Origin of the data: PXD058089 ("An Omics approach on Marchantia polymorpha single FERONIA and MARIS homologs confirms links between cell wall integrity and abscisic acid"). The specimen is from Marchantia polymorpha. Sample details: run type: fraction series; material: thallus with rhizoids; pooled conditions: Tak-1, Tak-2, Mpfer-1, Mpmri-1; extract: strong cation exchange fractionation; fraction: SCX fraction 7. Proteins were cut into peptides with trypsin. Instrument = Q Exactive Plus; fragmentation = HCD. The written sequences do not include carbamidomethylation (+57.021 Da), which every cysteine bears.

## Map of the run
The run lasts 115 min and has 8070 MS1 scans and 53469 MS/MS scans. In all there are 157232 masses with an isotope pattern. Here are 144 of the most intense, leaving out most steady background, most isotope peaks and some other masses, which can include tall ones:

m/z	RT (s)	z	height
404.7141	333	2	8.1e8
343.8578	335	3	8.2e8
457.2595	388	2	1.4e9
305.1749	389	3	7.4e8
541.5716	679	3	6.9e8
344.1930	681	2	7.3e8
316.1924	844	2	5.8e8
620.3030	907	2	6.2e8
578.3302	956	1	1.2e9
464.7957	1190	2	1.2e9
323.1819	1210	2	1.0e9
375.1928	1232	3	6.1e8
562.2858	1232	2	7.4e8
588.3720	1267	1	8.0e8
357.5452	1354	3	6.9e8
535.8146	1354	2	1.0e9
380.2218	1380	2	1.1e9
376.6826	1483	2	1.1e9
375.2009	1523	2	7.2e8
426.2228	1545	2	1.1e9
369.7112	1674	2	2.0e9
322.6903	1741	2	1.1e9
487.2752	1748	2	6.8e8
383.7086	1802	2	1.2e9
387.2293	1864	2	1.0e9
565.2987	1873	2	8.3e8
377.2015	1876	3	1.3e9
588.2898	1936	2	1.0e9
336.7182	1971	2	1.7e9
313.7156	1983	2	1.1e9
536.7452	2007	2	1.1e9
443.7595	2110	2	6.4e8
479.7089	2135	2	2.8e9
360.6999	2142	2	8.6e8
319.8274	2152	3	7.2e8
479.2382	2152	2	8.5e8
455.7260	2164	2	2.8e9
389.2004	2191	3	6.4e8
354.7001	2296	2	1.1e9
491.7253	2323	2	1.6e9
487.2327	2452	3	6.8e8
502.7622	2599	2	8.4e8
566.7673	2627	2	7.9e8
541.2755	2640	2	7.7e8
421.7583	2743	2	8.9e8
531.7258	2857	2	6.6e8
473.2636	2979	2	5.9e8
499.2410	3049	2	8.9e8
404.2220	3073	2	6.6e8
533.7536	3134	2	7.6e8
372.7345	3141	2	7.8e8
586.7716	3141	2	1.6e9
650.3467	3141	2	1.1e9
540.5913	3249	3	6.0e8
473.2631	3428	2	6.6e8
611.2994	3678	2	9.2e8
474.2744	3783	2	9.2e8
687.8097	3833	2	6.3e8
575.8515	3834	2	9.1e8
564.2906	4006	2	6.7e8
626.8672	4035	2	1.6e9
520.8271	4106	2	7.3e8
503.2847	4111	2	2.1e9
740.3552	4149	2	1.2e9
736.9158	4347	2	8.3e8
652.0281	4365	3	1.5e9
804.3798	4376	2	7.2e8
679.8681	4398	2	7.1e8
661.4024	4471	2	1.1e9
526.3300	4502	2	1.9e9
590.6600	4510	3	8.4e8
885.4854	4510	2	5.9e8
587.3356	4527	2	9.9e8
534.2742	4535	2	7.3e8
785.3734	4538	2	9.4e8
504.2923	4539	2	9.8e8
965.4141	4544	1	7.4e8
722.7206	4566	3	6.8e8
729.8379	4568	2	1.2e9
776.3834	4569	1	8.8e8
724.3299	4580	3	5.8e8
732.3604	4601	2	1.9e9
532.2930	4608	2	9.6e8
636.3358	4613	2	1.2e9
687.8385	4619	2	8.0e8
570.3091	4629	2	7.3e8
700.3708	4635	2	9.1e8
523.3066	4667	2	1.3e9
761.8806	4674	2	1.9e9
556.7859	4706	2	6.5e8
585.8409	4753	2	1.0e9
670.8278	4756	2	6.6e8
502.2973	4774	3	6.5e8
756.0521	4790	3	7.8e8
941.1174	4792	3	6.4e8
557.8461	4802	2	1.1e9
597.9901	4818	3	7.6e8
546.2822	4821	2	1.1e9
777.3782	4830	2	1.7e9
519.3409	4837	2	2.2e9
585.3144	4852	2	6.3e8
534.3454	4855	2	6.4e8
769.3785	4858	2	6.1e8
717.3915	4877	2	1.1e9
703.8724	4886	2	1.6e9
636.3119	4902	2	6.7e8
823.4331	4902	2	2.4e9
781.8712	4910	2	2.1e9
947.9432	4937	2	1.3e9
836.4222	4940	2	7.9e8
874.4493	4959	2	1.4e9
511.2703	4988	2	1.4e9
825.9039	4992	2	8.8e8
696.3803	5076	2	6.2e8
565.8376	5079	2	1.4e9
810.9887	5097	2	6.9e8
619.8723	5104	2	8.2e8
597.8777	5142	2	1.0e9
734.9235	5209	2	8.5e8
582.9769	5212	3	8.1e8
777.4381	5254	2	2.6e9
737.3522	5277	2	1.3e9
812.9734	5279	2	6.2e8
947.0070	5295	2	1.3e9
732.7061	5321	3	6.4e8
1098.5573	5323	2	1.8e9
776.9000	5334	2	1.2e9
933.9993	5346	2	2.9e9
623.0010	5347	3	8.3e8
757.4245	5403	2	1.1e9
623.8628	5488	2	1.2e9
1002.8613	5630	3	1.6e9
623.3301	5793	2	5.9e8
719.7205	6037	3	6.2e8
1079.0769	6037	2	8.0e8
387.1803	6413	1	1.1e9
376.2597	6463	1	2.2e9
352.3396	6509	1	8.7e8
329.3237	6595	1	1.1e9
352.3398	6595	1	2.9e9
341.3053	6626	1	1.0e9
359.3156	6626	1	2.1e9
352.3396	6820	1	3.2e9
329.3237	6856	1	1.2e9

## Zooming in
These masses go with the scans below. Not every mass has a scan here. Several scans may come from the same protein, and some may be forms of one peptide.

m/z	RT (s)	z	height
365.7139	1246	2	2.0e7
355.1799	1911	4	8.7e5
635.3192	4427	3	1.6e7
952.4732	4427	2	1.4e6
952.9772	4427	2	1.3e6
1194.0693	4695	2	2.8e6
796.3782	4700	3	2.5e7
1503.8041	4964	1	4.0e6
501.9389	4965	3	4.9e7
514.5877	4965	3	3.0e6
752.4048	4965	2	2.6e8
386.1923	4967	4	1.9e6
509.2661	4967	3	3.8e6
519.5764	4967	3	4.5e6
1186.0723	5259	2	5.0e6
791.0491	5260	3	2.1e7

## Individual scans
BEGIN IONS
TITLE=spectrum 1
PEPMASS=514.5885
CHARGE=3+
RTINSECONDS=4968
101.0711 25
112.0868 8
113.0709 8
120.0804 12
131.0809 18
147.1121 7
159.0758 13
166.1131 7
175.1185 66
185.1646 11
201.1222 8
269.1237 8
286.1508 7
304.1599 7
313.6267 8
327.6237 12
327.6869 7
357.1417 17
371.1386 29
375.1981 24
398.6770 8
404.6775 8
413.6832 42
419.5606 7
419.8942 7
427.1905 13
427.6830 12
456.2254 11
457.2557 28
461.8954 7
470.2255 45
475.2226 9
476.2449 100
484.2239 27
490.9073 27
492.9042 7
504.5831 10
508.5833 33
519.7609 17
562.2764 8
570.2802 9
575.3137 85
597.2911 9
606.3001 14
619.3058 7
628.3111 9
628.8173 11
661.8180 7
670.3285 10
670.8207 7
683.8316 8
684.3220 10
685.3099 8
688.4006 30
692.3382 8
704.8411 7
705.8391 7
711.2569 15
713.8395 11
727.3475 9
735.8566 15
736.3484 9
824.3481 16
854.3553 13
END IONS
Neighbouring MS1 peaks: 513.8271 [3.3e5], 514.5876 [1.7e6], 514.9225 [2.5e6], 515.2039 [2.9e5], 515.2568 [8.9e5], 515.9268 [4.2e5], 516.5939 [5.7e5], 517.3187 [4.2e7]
Proposed peptide: ASQSLESLLVTAER with a calcium ion in place of two protons (+37.947 Da) (unlocalised)
P(correct): 90%
From: protein-disulfide reductase (Mp_3g20240, A0AAF6B2V3)
Annotation: y4 at 476.2449; y5 at 575.3137; y1 at 175.1185; b5-NH3 at 470.2255; parent-H2O^3+ at 508.5833; y6 at 688.4006; y13^3+ at 490.9073; immonium Q at 101.0711; y3 at 375.1981; a2 at 131.0809; b4-NH3 at 357.1417; y13^2+ at 735.8566; b2 at 159.0758; b8 at 854.3553; y11^2+ iso1 at 628.8173; y11^2+ at 628.3111; y13-NH3^2+ at 727.3475; internal SL at 201.1222; y12-NH3^2+ at 683.8316; immonium R-NH3 at 112.0868; b3-H2O at 269.1237; y12^2+ at 692.3382; y11-H2O^2+ at 619.3058; y12^3+ at 461.8954; y2-H2O at 286.1508; y2 at 304.1599

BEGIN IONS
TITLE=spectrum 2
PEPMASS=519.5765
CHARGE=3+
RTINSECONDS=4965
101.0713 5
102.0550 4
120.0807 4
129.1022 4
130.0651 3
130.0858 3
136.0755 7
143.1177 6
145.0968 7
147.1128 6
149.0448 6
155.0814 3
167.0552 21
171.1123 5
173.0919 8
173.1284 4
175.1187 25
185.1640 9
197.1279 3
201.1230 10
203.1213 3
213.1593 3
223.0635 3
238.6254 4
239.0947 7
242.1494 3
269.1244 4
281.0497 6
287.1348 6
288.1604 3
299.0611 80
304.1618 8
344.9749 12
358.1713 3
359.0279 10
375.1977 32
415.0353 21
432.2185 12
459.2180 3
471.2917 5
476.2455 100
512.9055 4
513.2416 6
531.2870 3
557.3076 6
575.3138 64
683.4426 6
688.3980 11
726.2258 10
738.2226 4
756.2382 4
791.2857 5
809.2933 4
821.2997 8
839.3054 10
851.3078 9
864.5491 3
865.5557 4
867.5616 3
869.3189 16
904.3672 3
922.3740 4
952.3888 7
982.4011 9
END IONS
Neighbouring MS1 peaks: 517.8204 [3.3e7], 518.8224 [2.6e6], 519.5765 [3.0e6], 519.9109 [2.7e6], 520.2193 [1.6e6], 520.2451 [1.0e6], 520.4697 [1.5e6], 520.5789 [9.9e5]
Compared with scan 1, the neutral mass is about 14.96 Da heavier. Shared peaks include scan 1's y1, y2, y3, y4, y5 and y6. Shifted by that mass: scan 1's b8 to 869.3189.
Proposed peptide: ASQSLESLLVTAER plus an iron(III) ion in place of three protons (+52.911 Da), site not determined
P(correct): 90%
From: protein-disulfide reductase (Mp_3g20240, A0AAF6B2V3)
Annotation: y4 at 476.2455; y5 at 575.3138; y3 at 375.1977; y1 at 175.1187; b8 at 869.3189; y6 at 688.3980; internal SL at 201.1230; b8-H2O at 851.3078; b9 at 982.4011; internal LV-CO at 185.1640; internal TA at 173.0919; y2 at 304.1618; internal TA-CO at 145.0968; b3 at 287.1348; y5-H2O at 557.3076; immonium Q at 101.0713; y4^2+ at 238.6254; internal SL-CO at 173.1284; b7 at 756.2382; b3-H2O at 269.1244; b7-H2O at 738.2226; immonium E at 102.0550; internal LV at 213.1593; internal TA-H2O at 155.0814; y5^2+ at 288.1604; y4-NH3 at 459.2180; y3-NH3 at 358.1713

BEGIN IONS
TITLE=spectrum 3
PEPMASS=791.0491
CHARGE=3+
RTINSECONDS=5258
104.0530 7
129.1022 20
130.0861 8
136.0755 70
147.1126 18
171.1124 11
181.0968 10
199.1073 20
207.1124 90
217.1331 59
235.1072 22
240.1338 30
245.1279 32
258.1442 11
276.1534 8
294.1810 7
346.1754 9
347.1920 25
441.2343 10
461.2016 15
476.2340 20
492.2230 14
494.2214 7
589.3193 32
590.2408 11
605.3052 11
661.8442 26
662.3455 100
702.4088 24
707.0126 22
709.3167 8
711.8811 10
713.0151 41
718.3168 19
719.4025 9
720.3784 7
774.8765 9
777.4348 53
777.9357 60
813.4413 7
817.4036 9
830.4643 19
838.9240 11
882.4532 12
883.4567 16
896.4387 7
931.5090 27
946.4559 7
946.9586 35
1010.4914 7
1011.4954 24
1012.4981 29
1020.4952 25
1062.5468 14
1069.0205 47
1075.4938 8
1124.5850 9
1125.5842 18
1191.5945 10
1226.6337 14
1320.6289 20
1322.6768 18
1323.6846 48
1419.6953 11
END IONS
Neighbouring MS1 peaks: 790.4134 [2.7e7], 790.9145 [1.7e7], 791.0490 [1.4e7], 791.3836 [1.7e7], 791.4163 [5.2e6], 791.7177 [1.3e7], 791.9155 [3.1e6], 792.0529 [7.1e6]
Proposed peptide: AYPFTDEKVEEMTQILEAEK
P(correct): 99%
From: protein-disulfide reductase (Mp_3g20240, A0AAF6B2V3)
Annotation: a2 at 207.1124; immonium Y at 136.0755; internal PF-CO at 217.1331; y18^2+ at 1069.0205; y18^3+ at 713.0151; y16^2+ at 946.9586; internal PF at 245.1279; y5 at 589.3193; y8 at 931.5090; y17^2+ at 1020.4952; y3 at 347.1920; y17-H2O^2+ at 1011.4954; y6 at 702.4088; b2 at 235.1072; y1-H2O at 129.1022; y4 at 476.2340; y11 at 1320.6289; y7 at 830.4643; y1 at 147.1126; internal PFTD at 461.2016; y9 at 1062.5468; y12 at 1419.6953; y14^2+ at 838.9240; y2-H2O at 258.1442; internal PFTDE at 590.2408; y10 at 1191.5945; internal PFT at 346.1754; y2 at 276.1534; y1-NH3 at 130.0861; y15^2+ at 896.4387; immonium M at 104.0530; y7-NH3 at 813.4413

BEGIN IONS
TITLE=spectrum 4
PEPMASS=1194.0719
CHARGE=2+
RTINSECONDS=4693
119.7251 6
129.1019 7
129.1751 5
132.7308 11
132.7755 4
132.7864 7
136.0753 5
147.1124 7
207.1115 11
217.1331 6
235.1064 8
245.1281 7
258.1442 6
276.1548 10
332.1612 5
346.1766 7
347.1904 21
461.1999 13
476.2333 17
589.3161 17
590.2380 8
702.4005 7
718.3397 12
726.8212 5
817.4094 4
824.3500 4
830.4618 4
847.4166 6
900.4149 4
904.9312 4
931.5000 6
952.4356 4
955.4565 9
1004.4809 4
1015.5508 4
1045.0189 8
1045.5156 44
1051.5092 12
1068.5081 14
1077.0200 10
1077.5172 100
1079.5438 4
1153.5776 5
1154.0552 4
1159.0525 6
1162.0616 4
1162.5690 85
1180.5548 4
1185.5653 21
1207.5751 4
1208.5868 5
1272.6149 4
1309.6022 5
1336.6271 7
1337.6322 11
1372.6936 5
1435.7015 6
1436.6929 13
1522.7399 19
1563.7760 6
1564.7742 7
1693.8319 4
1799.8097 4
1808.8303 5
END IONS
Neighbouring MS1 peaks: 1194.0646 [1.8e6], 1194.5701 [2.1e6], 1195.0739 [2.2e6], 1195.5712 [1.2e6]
Relative to scan 3, this peptide measures about 16.00 Da heavier. The peaks in common include that scan's y1, y2, y3, y4, y5, y6, y7 and y8. Moved by the same mass, divided by the ion's charge: scan 3's y10 to 1207.5751, y11 to 1336.6271, y12 to 1435.7015, y18^2+ to 1077.0200.
Proposed peptide: AYPFTDEKVEEM(+15.99)TQILEAEK
P(correct): 99%
From: protein-disulfide reductase (Mp_3g20240, A0AAF6B2V3)
Annotation: y3 at 347.1904; parent-NH3^2+ at 1185.5653; y5 at 589.3161; y4 at 476.2333; y18-NH3^2+ at 1068.5081; internal PFTD at 461.1999; y12^2+ at 718.3397; b9 at 1051.5092; y11 iso1 at 1337.6322; a2 at 207.1115; y18^2+ at 1077.0200; y2 at 276.1548; y18-CH4SO^2+ at 1045.0189; b2 at 235.1064; y11 at 1336.6271; y13 iso1 at 1564.7742; y1 at 147.1124; internal PFT at 346.1766; y1-H2O at 129.1019; y6 at 702.4005; y8 at 931.5000; y12 at 1435.7015; y2-H2O at 258.1442; y13 at 1563.7760; immonium Y at 136.0753; y10 iso1 at 1208.5868; b3 at 332.1612; b11 at 1309.6022; parent-CH4SO^2+ at 1162.0616; b10 at 1180.5548; y7 at 830.4618; b7 at 824.3500; y10 at 1207.5751; b8 at 952.4356

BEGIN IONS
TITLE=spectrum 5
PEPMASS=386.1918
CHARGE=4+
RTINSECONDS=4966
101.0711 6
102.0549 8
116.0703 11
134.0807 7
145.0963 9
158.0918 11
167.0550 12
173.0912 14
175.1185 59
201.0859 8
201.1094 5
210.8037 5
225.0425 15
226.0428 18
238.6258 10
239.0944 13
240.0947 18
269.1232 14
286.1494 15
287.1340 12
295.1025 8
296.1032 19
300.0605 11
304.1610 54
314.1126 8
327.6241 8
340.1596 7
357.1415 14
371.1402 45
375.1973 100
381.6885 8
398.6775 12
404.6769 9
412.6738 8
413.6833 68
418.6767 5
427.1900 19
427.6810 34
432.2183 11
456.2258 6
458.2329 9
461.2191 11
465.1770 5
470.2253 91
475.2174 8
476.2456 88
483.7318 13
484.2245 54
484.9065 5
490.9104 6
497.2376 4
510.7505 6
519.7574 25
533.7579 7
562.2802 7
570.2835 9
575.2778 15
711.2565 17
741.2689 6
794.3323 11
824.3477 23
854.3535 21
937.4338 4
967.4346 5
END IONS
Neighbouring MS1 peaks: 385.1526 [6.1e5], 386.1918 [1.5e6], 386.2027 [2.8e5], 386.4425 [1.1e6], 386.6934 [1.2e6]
The same neutral mass as scan 1, at another charge and at about the same time. The peaks in common include that scan's b8, y1, y2, y3 and y4.
Proposed peptide: ASQSLESLLVTAER and a calcium ion in place of two protons (+37.947 Da), position not fixed by the fragments
P(correct): 90%
From: protein-disulfide reductase (Mp_3g20240, A0AAF6B2V3)
Annotation: y3 at 375.1973; b5-NH3 at 470.2253; y4 at 476.2456; y1 at 175.1185; y2 at 304.1610; b8 at 854.3535; y2-H2O at 286.1494; internal TA at 173.0912; b4-NH3 at 357.1415; b3-H2O at 269.1232; b3 at 287.1340; y1-NH3 at 158.0918; y4^2+ at 238.6258; y4-H2O at 458.2329; internal TA-CO at 145.0963; parent-H2O^4+ at 381.6885; internal AE at 201.0859; immonium E at 102.0549; immonium Q at 101.0711; b7 at 741.2689; b9 at 967.4346

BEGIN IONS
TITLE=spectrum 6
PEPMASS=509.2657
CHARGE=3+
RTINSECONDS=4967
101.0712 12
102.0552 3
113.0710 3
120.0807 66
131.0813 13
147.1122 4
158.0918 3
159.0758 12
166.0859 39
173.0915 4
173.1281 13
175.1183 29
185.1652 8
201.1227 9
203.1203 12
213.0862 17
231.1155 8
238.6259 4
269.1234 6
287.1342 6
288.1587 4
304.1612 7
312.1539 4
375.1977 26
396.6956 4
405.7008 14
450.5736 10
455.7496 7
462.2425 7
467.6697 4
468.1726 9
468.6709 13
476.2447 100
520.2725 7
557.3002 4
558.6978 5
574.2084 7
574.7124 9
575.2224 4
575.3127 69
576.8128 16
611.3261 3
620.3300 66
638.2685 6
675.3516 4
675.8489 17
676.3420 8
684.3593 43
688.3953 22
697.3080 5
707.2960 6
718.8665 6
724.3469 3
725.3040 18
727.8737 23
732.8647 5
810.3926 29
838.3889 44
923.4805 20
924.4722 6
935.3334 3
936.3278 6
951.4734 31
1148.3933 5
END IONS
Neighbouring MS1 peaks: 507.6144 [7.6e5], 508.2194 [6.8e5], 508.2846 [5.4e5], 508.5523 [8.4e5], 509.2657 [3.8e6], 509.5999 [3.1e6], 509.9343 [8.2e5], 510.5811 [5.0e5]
Compared with scan 5, this peptide measures about 15.96 Da lighter. The peaks in common include scan 5's b3, y1, y2, y3, y4 and y4^2+. Moved by the same mass: that scan's b7 to 725.3040, b8 to 838.3889, b9 to 951.4734.
Proposed peptide: ASQSLESLLVTAER plus a sodium ion in place of a proton (+21.982 Da), site not determined
P(correct): 90%
From: protein-disulfide reductase (Mp_3g20240, A0AAF6B2V3)
Annotation: y4 at 476.2447; y5 at 575.3127; y11^2+ at 620.3300; b8 at 838.3889; y12^2+ at 684.3593; b9 at 951.4734; a8 at 810.3926; y1 at 175.1183; y3 at 375.1977; y13^2+ at 727.8737; y6 at 688.3953; a9 at 923.4805; b7 at 725.3040; y12-NH3^2+ at 675.8489; y10^2+ at 576.8128; a2 at 131.0813; internal SL-CO at 173.1281; immonium Q at 101.0712; b2 at 159.0758; internal SL at 201.1227; y9^2+ at 520.2725; y2 at 304.1612; b3-H2O at 269.1234; b7-H2O at 707.2960; b6 at 638.2685; b3 at 287.1342; y13-H2O^2+ at 718.8665; a7 at 697.3080; y12-H2O^2+ at 675.3516; y4^2+ at 238.6259; internal TA at 173.0915; y5^2+ at 288.1587; y5-H2O at 557.3002; y11-H2O^2+ at 611.3261; immonium E at 102.0552; y1-NH3 at 158.0918

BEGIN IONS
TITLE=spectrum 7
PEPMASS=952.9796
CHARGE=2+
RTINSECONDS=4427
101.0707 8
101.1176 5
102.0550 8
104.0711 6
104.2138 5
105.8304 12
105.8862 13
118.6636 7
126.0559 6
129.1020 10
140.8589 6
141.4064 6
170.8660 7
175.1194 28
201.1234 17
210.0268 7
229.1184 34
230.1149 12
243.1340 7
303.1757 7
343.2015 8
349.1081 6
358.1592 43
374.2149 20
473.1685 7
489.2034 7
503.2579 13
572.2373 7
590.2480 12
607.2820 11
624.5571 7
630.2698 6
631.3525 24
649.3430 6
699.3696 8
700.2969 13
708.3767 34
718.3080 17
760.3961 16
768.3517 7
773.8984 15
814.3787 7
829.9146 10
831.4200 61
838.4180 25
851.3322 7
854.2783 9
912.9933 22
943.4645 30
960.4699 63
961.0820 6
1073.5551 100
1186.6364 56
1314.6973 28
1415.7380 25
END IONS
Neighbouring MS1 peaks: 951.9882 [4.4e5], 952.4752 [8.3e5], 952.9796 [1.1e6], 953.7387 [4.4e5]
Proposed peptide: VEEMTQILEAEKEAQR selected as M+1
P(correct): 99%
From: protein-disulfide reductase (Mp_3g20240, A0AAF6B2V3)
Annotation: y9 at 1073.5551; y8 at 960.4699; y7 at 831.4200; y10 at 1186.6364; b3 at 358.1592; b2 at 229.1184; y12^2+ at 708.3767; parent-H2O^2+ at 943.4645; y11 at 1314.6973; y1 at 175.1194; y14^2+ at 838.4180; y12 at 1415.7380; y5 at 631.3525; y3 at 374.2149; b6 at 718.3080; a2 at 201.1234; y6 at 760.3961; y13^2+ at 773.8984; b6-H2O at 700.2969; y4 at 503.2579; internal TQ at 230.1149; b5 at 590.2480; y14-NH3^2+ at 829.9146; y12-H2O^2+ at 699.3696; immonium E at 102.0550; immonium Q at 101.0707; internal LE at 243.1340; b4 at 489.2034; b5-H2O at 572.2373; y2 at 303.1757; y11-NH3^2+ at 649.3430

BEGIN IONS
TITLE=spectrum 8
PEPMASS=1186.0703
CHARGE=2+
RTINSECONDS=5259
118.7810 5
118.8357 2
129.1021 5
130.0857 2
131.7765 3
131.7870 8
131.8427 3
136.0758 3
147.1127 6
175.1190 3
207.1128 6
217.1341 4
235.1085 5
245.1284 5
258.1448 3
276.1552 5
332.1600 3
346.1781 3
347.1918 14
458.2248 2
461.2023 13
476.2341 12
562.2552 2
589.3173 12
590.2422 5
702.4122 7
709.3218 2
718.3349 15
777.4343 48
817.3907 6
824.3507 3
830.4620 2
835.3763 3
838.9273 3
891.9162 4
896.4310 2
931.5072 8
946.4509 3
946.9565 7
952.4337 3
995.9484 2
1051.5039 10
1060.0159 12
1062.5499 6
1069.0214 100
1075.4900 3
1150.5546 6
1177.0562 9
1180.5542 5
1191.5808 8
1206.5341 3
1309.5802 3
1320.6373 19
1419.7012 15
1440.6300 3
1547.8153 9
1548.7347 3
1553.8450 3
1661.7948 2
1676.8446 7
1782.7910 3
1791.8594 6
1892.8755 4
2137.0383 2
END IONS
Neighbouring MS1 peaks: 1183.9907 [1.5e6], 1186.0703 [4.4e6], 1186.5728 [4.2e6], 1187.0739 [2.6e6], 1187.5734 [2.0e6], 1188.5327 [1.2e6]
The same neutral mass as scan 3, at another charge and at about the same time. Recurring here: that scan's y9, y10, y11, y12, y14^2+, y15^2+, y16^2+ and y18^2+.
Proposed peptide: AYPFTDEKVEEMTQILEAEK
P(correct): 99%
From: protein-disulfide reductase (Mp_3g20240, A0AAF6B2V3)
Annotation: y18^2+ at 1069.0214; y11 at 1320.6373; internal PFTDEK at 718.3349; y12 at 1419.7012; y3 at 347.1918; internal PFTD at 461.2023; y4 at 476.2341; y5 at 589.3173; y18-H2O^2+ at 1060.0159; b9 at 1051.5039; y13 at 1547.8153; parent-H2O^2+ at 1177.0562; y8 at 931.5072; y10 at 1191.5808; y16^2+ at 946.9565; y6 at 702.4122; y14 at 1676.8446; y9 at 1062.5499; a2 at 207.1128; y1 at 147.1127; y15 at 1791.8594; y19^2+ at 1150.5546; internal PFTDE at 590.2422; y1-H2O at 129.1021; y2 at 276.1552; internal PF at 245.1284; b2 at 235.1085; b10 at 1180.5542; internal PF-CO at 217.1341; b15^2+ at 891.9162; immonium Y at 136.0758; y2-H2O at 258.1448; b3 at 332.1600; b11 at 1309.5802; internal PFT at 346.1781; b8 at 952.4337; b14^2+ at 835.3763; b7 at 824.3507; y14^2+ at 838.9273; b12 at 1440.6300; y15^2+ at 896.4310; y7 at 830.4620; y4-H2O at 458.2248; y1-NH3 at 130.0857; b5-H2O at 562.2552; y18 at 2137.0383

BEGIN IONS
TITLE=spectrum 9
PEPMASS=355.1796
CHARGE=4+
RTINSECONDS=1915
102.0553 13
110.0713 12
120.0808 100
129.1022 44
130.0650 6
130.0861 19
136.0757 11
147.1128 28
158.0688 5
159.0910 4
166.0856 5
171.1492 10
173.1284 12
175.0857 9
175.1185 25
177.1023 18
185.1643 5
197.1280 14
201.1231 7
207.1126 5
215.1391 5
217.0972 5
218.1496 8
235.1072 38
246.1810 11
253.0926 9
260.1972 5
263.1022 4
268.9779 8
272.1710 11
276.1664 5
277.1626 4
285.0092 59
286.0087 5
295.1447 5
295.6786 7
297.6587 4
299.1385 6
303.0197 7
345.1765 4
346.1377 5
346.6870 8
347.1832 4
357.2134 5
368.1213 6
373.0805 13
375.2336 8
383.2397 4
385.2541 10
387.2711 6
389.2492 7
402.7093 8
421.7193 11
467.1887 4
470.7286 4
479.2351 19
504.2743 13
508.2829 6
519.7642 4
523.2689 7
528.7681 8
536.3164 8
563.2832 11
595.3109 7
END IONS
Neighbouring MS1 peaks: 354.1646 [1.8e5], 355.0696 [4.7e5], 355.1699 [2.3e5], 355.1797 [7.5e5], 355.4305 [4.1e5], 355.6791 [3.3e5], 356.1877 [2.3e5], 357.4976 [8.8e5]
Proposed peptide: DFVVDHDSKEVK
P(correct): 98%
From: protein-disulfide reductase (Mp_3g20240, A0AAF6B2V3)
Annotation: immonium F at 120.0808; y1-H2O at 129.1022; a2 at 235.1072; y1 at 147.1128; y1-NH3 at 130.0861; y8^2+ at 479.2351; immonium E at 102.0553; immonium H at 110.0713; y2 at 246.1810; y7^2+ at 421.7193; y9^2+ at 528.7681; y5^2+ at 295.6786; internal DHD at 368.1213; y3-H2O at 357.2134; y9-H2O^2+ at 519.7642; b2 at 263.1022; internal VDHD at 467.1887; internal SKE at 345.1765

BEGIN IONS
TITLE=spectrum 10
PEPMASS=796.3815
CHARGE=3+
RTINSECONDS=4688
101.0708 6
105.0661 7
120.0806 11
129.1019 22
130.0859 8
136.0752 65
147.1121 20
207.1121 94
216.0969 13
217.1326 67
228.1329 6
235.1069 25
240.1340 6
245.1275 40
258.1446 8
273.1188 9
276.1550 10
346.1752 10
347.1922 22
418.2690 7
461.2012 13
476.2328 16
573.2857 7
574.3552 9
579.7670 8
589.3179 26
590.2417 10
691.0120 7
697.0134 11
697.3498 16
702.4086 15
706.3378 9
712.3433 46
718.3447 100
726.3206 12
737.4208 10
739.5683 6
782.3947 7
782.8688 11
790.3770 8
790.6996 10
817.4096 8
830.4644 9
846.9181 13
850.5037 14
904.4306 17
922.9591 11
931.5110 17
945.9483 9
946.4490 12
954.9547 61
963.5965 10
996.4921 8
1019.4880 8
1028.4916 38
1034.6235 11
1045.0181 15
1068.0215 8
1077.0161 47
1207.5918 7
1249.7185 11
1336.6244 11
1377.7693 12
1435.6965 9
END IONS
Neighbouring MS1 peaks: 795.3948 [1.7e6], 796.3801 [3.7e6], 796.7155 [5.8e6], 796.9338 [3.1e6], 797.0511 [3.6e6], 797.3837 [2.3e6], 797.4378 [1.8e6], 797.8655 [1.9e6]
The same neutral mass as scan 4, at another charge and at about the same time. Shared peaks include that scan's y6, y7, y8, y10, y11, y12, y12^2+ and y18^2+.
Proposed peptide: AYPFTDEKVEEM(+15.99)TQILEAEK
P(correct): 99%
From: protein-disulfide reductase (Mp_3g20240, A0AAF6B2V3)
Annotation: y12^2+ at 718.3447; a2 at 207.1121; internal PF-CO at 217.1326; immonium Y at 136.0752; y16^2+ at 954.9547; y18^2+ at 1077.0161; internal PF at 245.1275; y17^2+ at 1028.4916; y5 at 589.3179; b2 at 235.1069; y1-H2O at 129.1019; y3 at 347.1922; y1 at 147.1121; y8 at 931.5110; y15^2+ at 904.4306; y4 at 476.2328; y6 at 702.4086; y18-CH4SO^2+ at 1045.0181; y14^2+ at 846.9181; internal PFTD at 461.2012; y16-NH3^2+ at 946.4490; y16-CH4SO^2+ at 922.9591; immonium F at 120.0806; y11 at 1336.6244; internal PFT at 346.1752; parent-NH3^3+ at 790.6996; internal PFTDE at 590.2417; y2 at 276.1550; y16-H2O^2+ at 945.9483; y7 at 830.4644; y12 at 1435.6965; parent-H2O^3+ at 790.3770; y17-CH4SO^2+ at 996.4921; y17-H2O^2+ at 1019.4880; y2-H2O at 258.1446; y18-H2O^2+ at 1068.0215; y1-NH3 at 130.0859; y10 at 1207.5918; y13^2+ at 782.3947; immonium Q at 101.0708
Likely interfering peptide: SQGASQAILYGVGLTK [z=2] - b2 at 216.0969; b3 at 273.1188; y6 at 574.3552; y7 at 737.4208; y8 at 850.5037; y10 at 1034.6235; y12 at 1249.7185; y14 at 1377.7693

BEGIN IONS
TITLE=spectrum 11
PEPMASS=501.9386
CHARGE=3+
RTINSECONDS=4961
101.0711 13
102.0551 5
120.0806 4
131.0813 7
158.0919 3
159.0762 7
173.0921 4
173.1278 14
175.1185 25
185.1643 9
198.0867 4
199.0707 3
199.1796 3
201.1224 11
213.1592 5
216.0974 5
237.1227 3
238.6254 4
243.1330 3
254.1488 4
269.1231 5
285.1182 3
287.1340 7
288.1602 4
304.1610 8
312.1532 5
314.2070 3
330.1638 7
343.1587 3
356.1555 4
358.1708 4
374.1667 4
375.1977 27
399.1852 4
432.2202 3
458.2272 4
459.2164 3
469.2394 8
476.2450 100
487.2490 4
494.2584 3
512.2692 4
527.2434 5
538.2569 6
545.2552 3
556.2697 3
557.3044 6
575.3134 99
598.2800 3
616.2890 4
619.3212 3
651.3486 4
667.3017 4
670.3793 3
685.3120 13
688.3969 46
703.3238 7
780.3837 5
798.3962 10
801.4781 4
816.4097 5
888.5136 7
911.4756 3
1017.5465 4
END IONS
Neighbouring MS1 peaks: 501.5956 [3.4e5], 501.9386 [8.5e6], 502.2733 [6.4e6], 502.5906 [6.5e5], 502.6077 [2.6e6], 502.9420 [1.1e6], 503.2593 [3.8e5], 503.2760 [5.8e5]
Relative to scan 6, this peptide measures about 21.98 Da lighter. Shared peaks include that scan's y1, y2, y3, y4, y4^2+, y5, y5^2+ and y6. Shifted by that mass: that scan's b6 to 616.2890, b7 to 703.3238, b8 to 816.4097.
Proposed peptide: ASQSLESLLVTAER
P(correct): 99%
From: protein-disulfide reductase (Mp_3g20240, A0AAF6B2V3)
Annotation: y4 at 476.2450; y5 at 575.3134; y6 at 688.3969; y3 at 375.1977; y1 at 175.1185; internal SL-CO at 173.1278; immonium Q at 101.0711; b7-H2O at 685.3120; internal SL at 201.1224; b8-H2O at 798.3962; internal LV-CO at 185.1643; b5-H2O at 469.2394; y2 at 304.1610; y8 at 888.5136; b3 at 287.1340; b7 at 703.3238; b2 at 159.0762; internal SLE at 330.1638; a2 at 131.0813; y5-H2O at 557.3044; b3-H2O at 269.1231; internal LV at 213.1592; b8 at 816.4097; internal SQ at 216.0974; immonium E at 102.0551; internal SLE-H2O at 312.1532; b5 at 487.2490; y5^2+ at 288.1602; b4 at 374.1667; internal TA at 173.0921; b4-H2O at 356.1555; y9 at 1017.5465; b6 at 616.2890; y4^2+ at 238.6254; y3-NH3 at 358.1708; internal SQ-H2O at 198.0867; y7 at 801.4781; y1-NH3 at 158.0919; b9-H2O at 911.4756; internal LE at 243.1330; b6-H2O at 598.2800; y4-NH3 at 459.2164; internal SLL at 314.2070

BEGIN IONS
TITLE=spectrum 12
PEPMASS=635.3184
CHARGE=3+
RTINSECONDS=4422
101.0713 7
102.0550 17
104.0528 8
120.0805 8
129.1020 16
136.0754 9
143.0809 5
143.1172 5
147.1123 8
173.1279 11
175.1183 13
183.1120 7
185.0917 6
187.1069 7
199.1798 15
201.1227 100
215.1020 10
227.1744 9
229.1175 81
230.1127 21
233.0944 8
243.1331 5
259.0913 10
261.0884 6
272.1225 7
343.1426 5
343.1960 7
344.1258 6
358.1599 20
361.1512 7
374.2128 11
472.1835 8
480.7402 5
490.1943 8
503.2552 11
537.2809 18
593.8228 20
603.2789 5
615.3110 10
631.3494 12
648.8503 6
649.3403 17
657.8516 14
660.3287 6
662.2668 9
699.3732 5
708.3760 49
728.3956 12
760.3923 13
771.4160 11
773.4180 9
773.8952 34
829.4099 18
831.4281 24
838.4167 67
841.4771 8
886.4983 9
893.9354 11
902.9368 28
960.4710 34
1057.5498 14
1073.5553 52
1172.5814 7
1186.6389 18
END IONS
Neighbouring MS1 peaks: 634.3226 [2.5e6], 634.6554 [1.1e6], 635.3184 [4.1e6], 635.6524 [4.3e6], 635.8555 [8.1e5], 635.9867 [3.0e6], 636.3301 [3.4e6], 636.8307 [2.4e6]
Proposed peptide: VEEMTQILEAEKEAQR
P(correct): 99%
From: protein-disulfide reductase (Mp_3g20240, A0AAF6B2V3)
Annotation: a2 at 201.1227; b2 at 229.1175; y14^2+ at 838.4167; y9 at 1073.5553; y12^2+ at 708.3760; y8 at 960.4710; y13^2+ at 773.8952; y15^2+ at 902.9368; y7 at 831.4281; internal TQ at 230.1127; y10^2+ at 593.8228; b3 at 358.1599; y9^2+ at 537.2809; y10 at 1186.6389; y14-H2O^2+ at 829.4099; immonium E at 102.0550; y11-NH3^2+ at 649.3403; internal IL-CO at 199.1798; y11^2+ at 657.8516; y1 at 175.1183; y6 at 760.3923; y5 at 631.3494; y15-H2O^2+ at 893.9354; y3 at 374.2128; y4 at 503.2552; internal EE at 259.0913; internal IL at 227.1744; internal MT at 233.0944; immonium M at 104.0528; internal EMTQ at 490.1943; immonium Q at 101.0713; internal TQI at 343.1960; internal MTQ at 361.1512; y11-H2O^2+ at 648.8503; internal EM at 261.0884; y8^2+ at 480.7402; internal MTQ-H2O at 343.1426; internal LE at 243.1331; y12-H2O^2+ at 699.3732

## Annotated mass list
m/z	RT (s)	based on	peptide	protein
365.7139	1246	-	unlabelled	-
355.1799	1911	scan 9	DFVVDHDSKEVK	protein-disulfide reductase (A0AAF6B2V3)
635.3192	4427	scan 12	VEEMTQILEAEKEAQR	protein-disulfide reductase (A0AAF6B2V3)
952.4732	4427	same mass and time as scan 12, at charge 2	VEEMTQILEAEKEAQR	protein-disulfide reductase (A0AAF6B2V3)
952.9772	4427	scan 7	VEEMTQILEAEKEAQR selected as M+1	protein-disulfide reductase (A0AAF6B2V3)
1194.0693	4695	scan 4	AYPFTDEKVEEM(+15.99)TQILEAEK	protein-disulfide reductase (A0AAF6B2V3)
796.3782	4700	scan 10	AYPFTDEKVEEM(+15.99)TQILEAEK	protein-disulfide reductase (A0AAF6B2V3)
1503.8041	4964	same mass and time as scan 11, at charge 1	ASQSLESLLVTAER	protein-disulfide reductase (A0AAF6B2V3)
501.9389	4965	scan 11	ASQSLESLLVTAER	protein-disulfide reductase (A0AAF6B2V3)
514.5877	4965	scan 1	ASQSLESLLVTAER plus a calcium ion in place of two protons (+37.947 Da), site not determined	protein-disulfide reductase (A0AAF6B2V3)
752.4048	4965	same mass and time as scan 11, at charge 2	ASQSLESLLVTAER	protein-disulfide reductase (A0AAF6B2V3)
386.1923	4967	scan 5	ASQSLESLLVTAER with a calcium ion in place of two protons (+37.947 Da) (unlocalised)	protein-disulfide reductase (A0AAF6B2V3)
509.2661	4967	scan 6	ASQSLESLLVTAER with a sodium ion in place of a proton (+21.982 Da); the site is not settled	protein-disulfide reductase (A0AAF6B2V3)
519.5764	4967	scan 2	ASQSLESLLVTAER and an iron(III) ion in place of three protons (+52.911 Da), position not fixed by the fragments	protein-disulfide reductase (A0AAF6B2V3)
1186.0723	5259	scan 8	AYPFTDEKVEEMTQILEAEK	protein-disulfide reductase (A0AAF6B2V3)
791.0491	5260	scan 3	AYPFTDEKVEEMTQILEAEK	protein-disulfide reductase (A0AAF6B2V3)

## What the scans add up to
- Scans 1, 2, 3, 4, 5, 6, 7, 8, 9, 10, 11 and 12: 4 peptides of protein-disulfide reductase (Mp_3g20240, A0AAF6B2V3). These scans cover residues 336-385 of its 632 residues.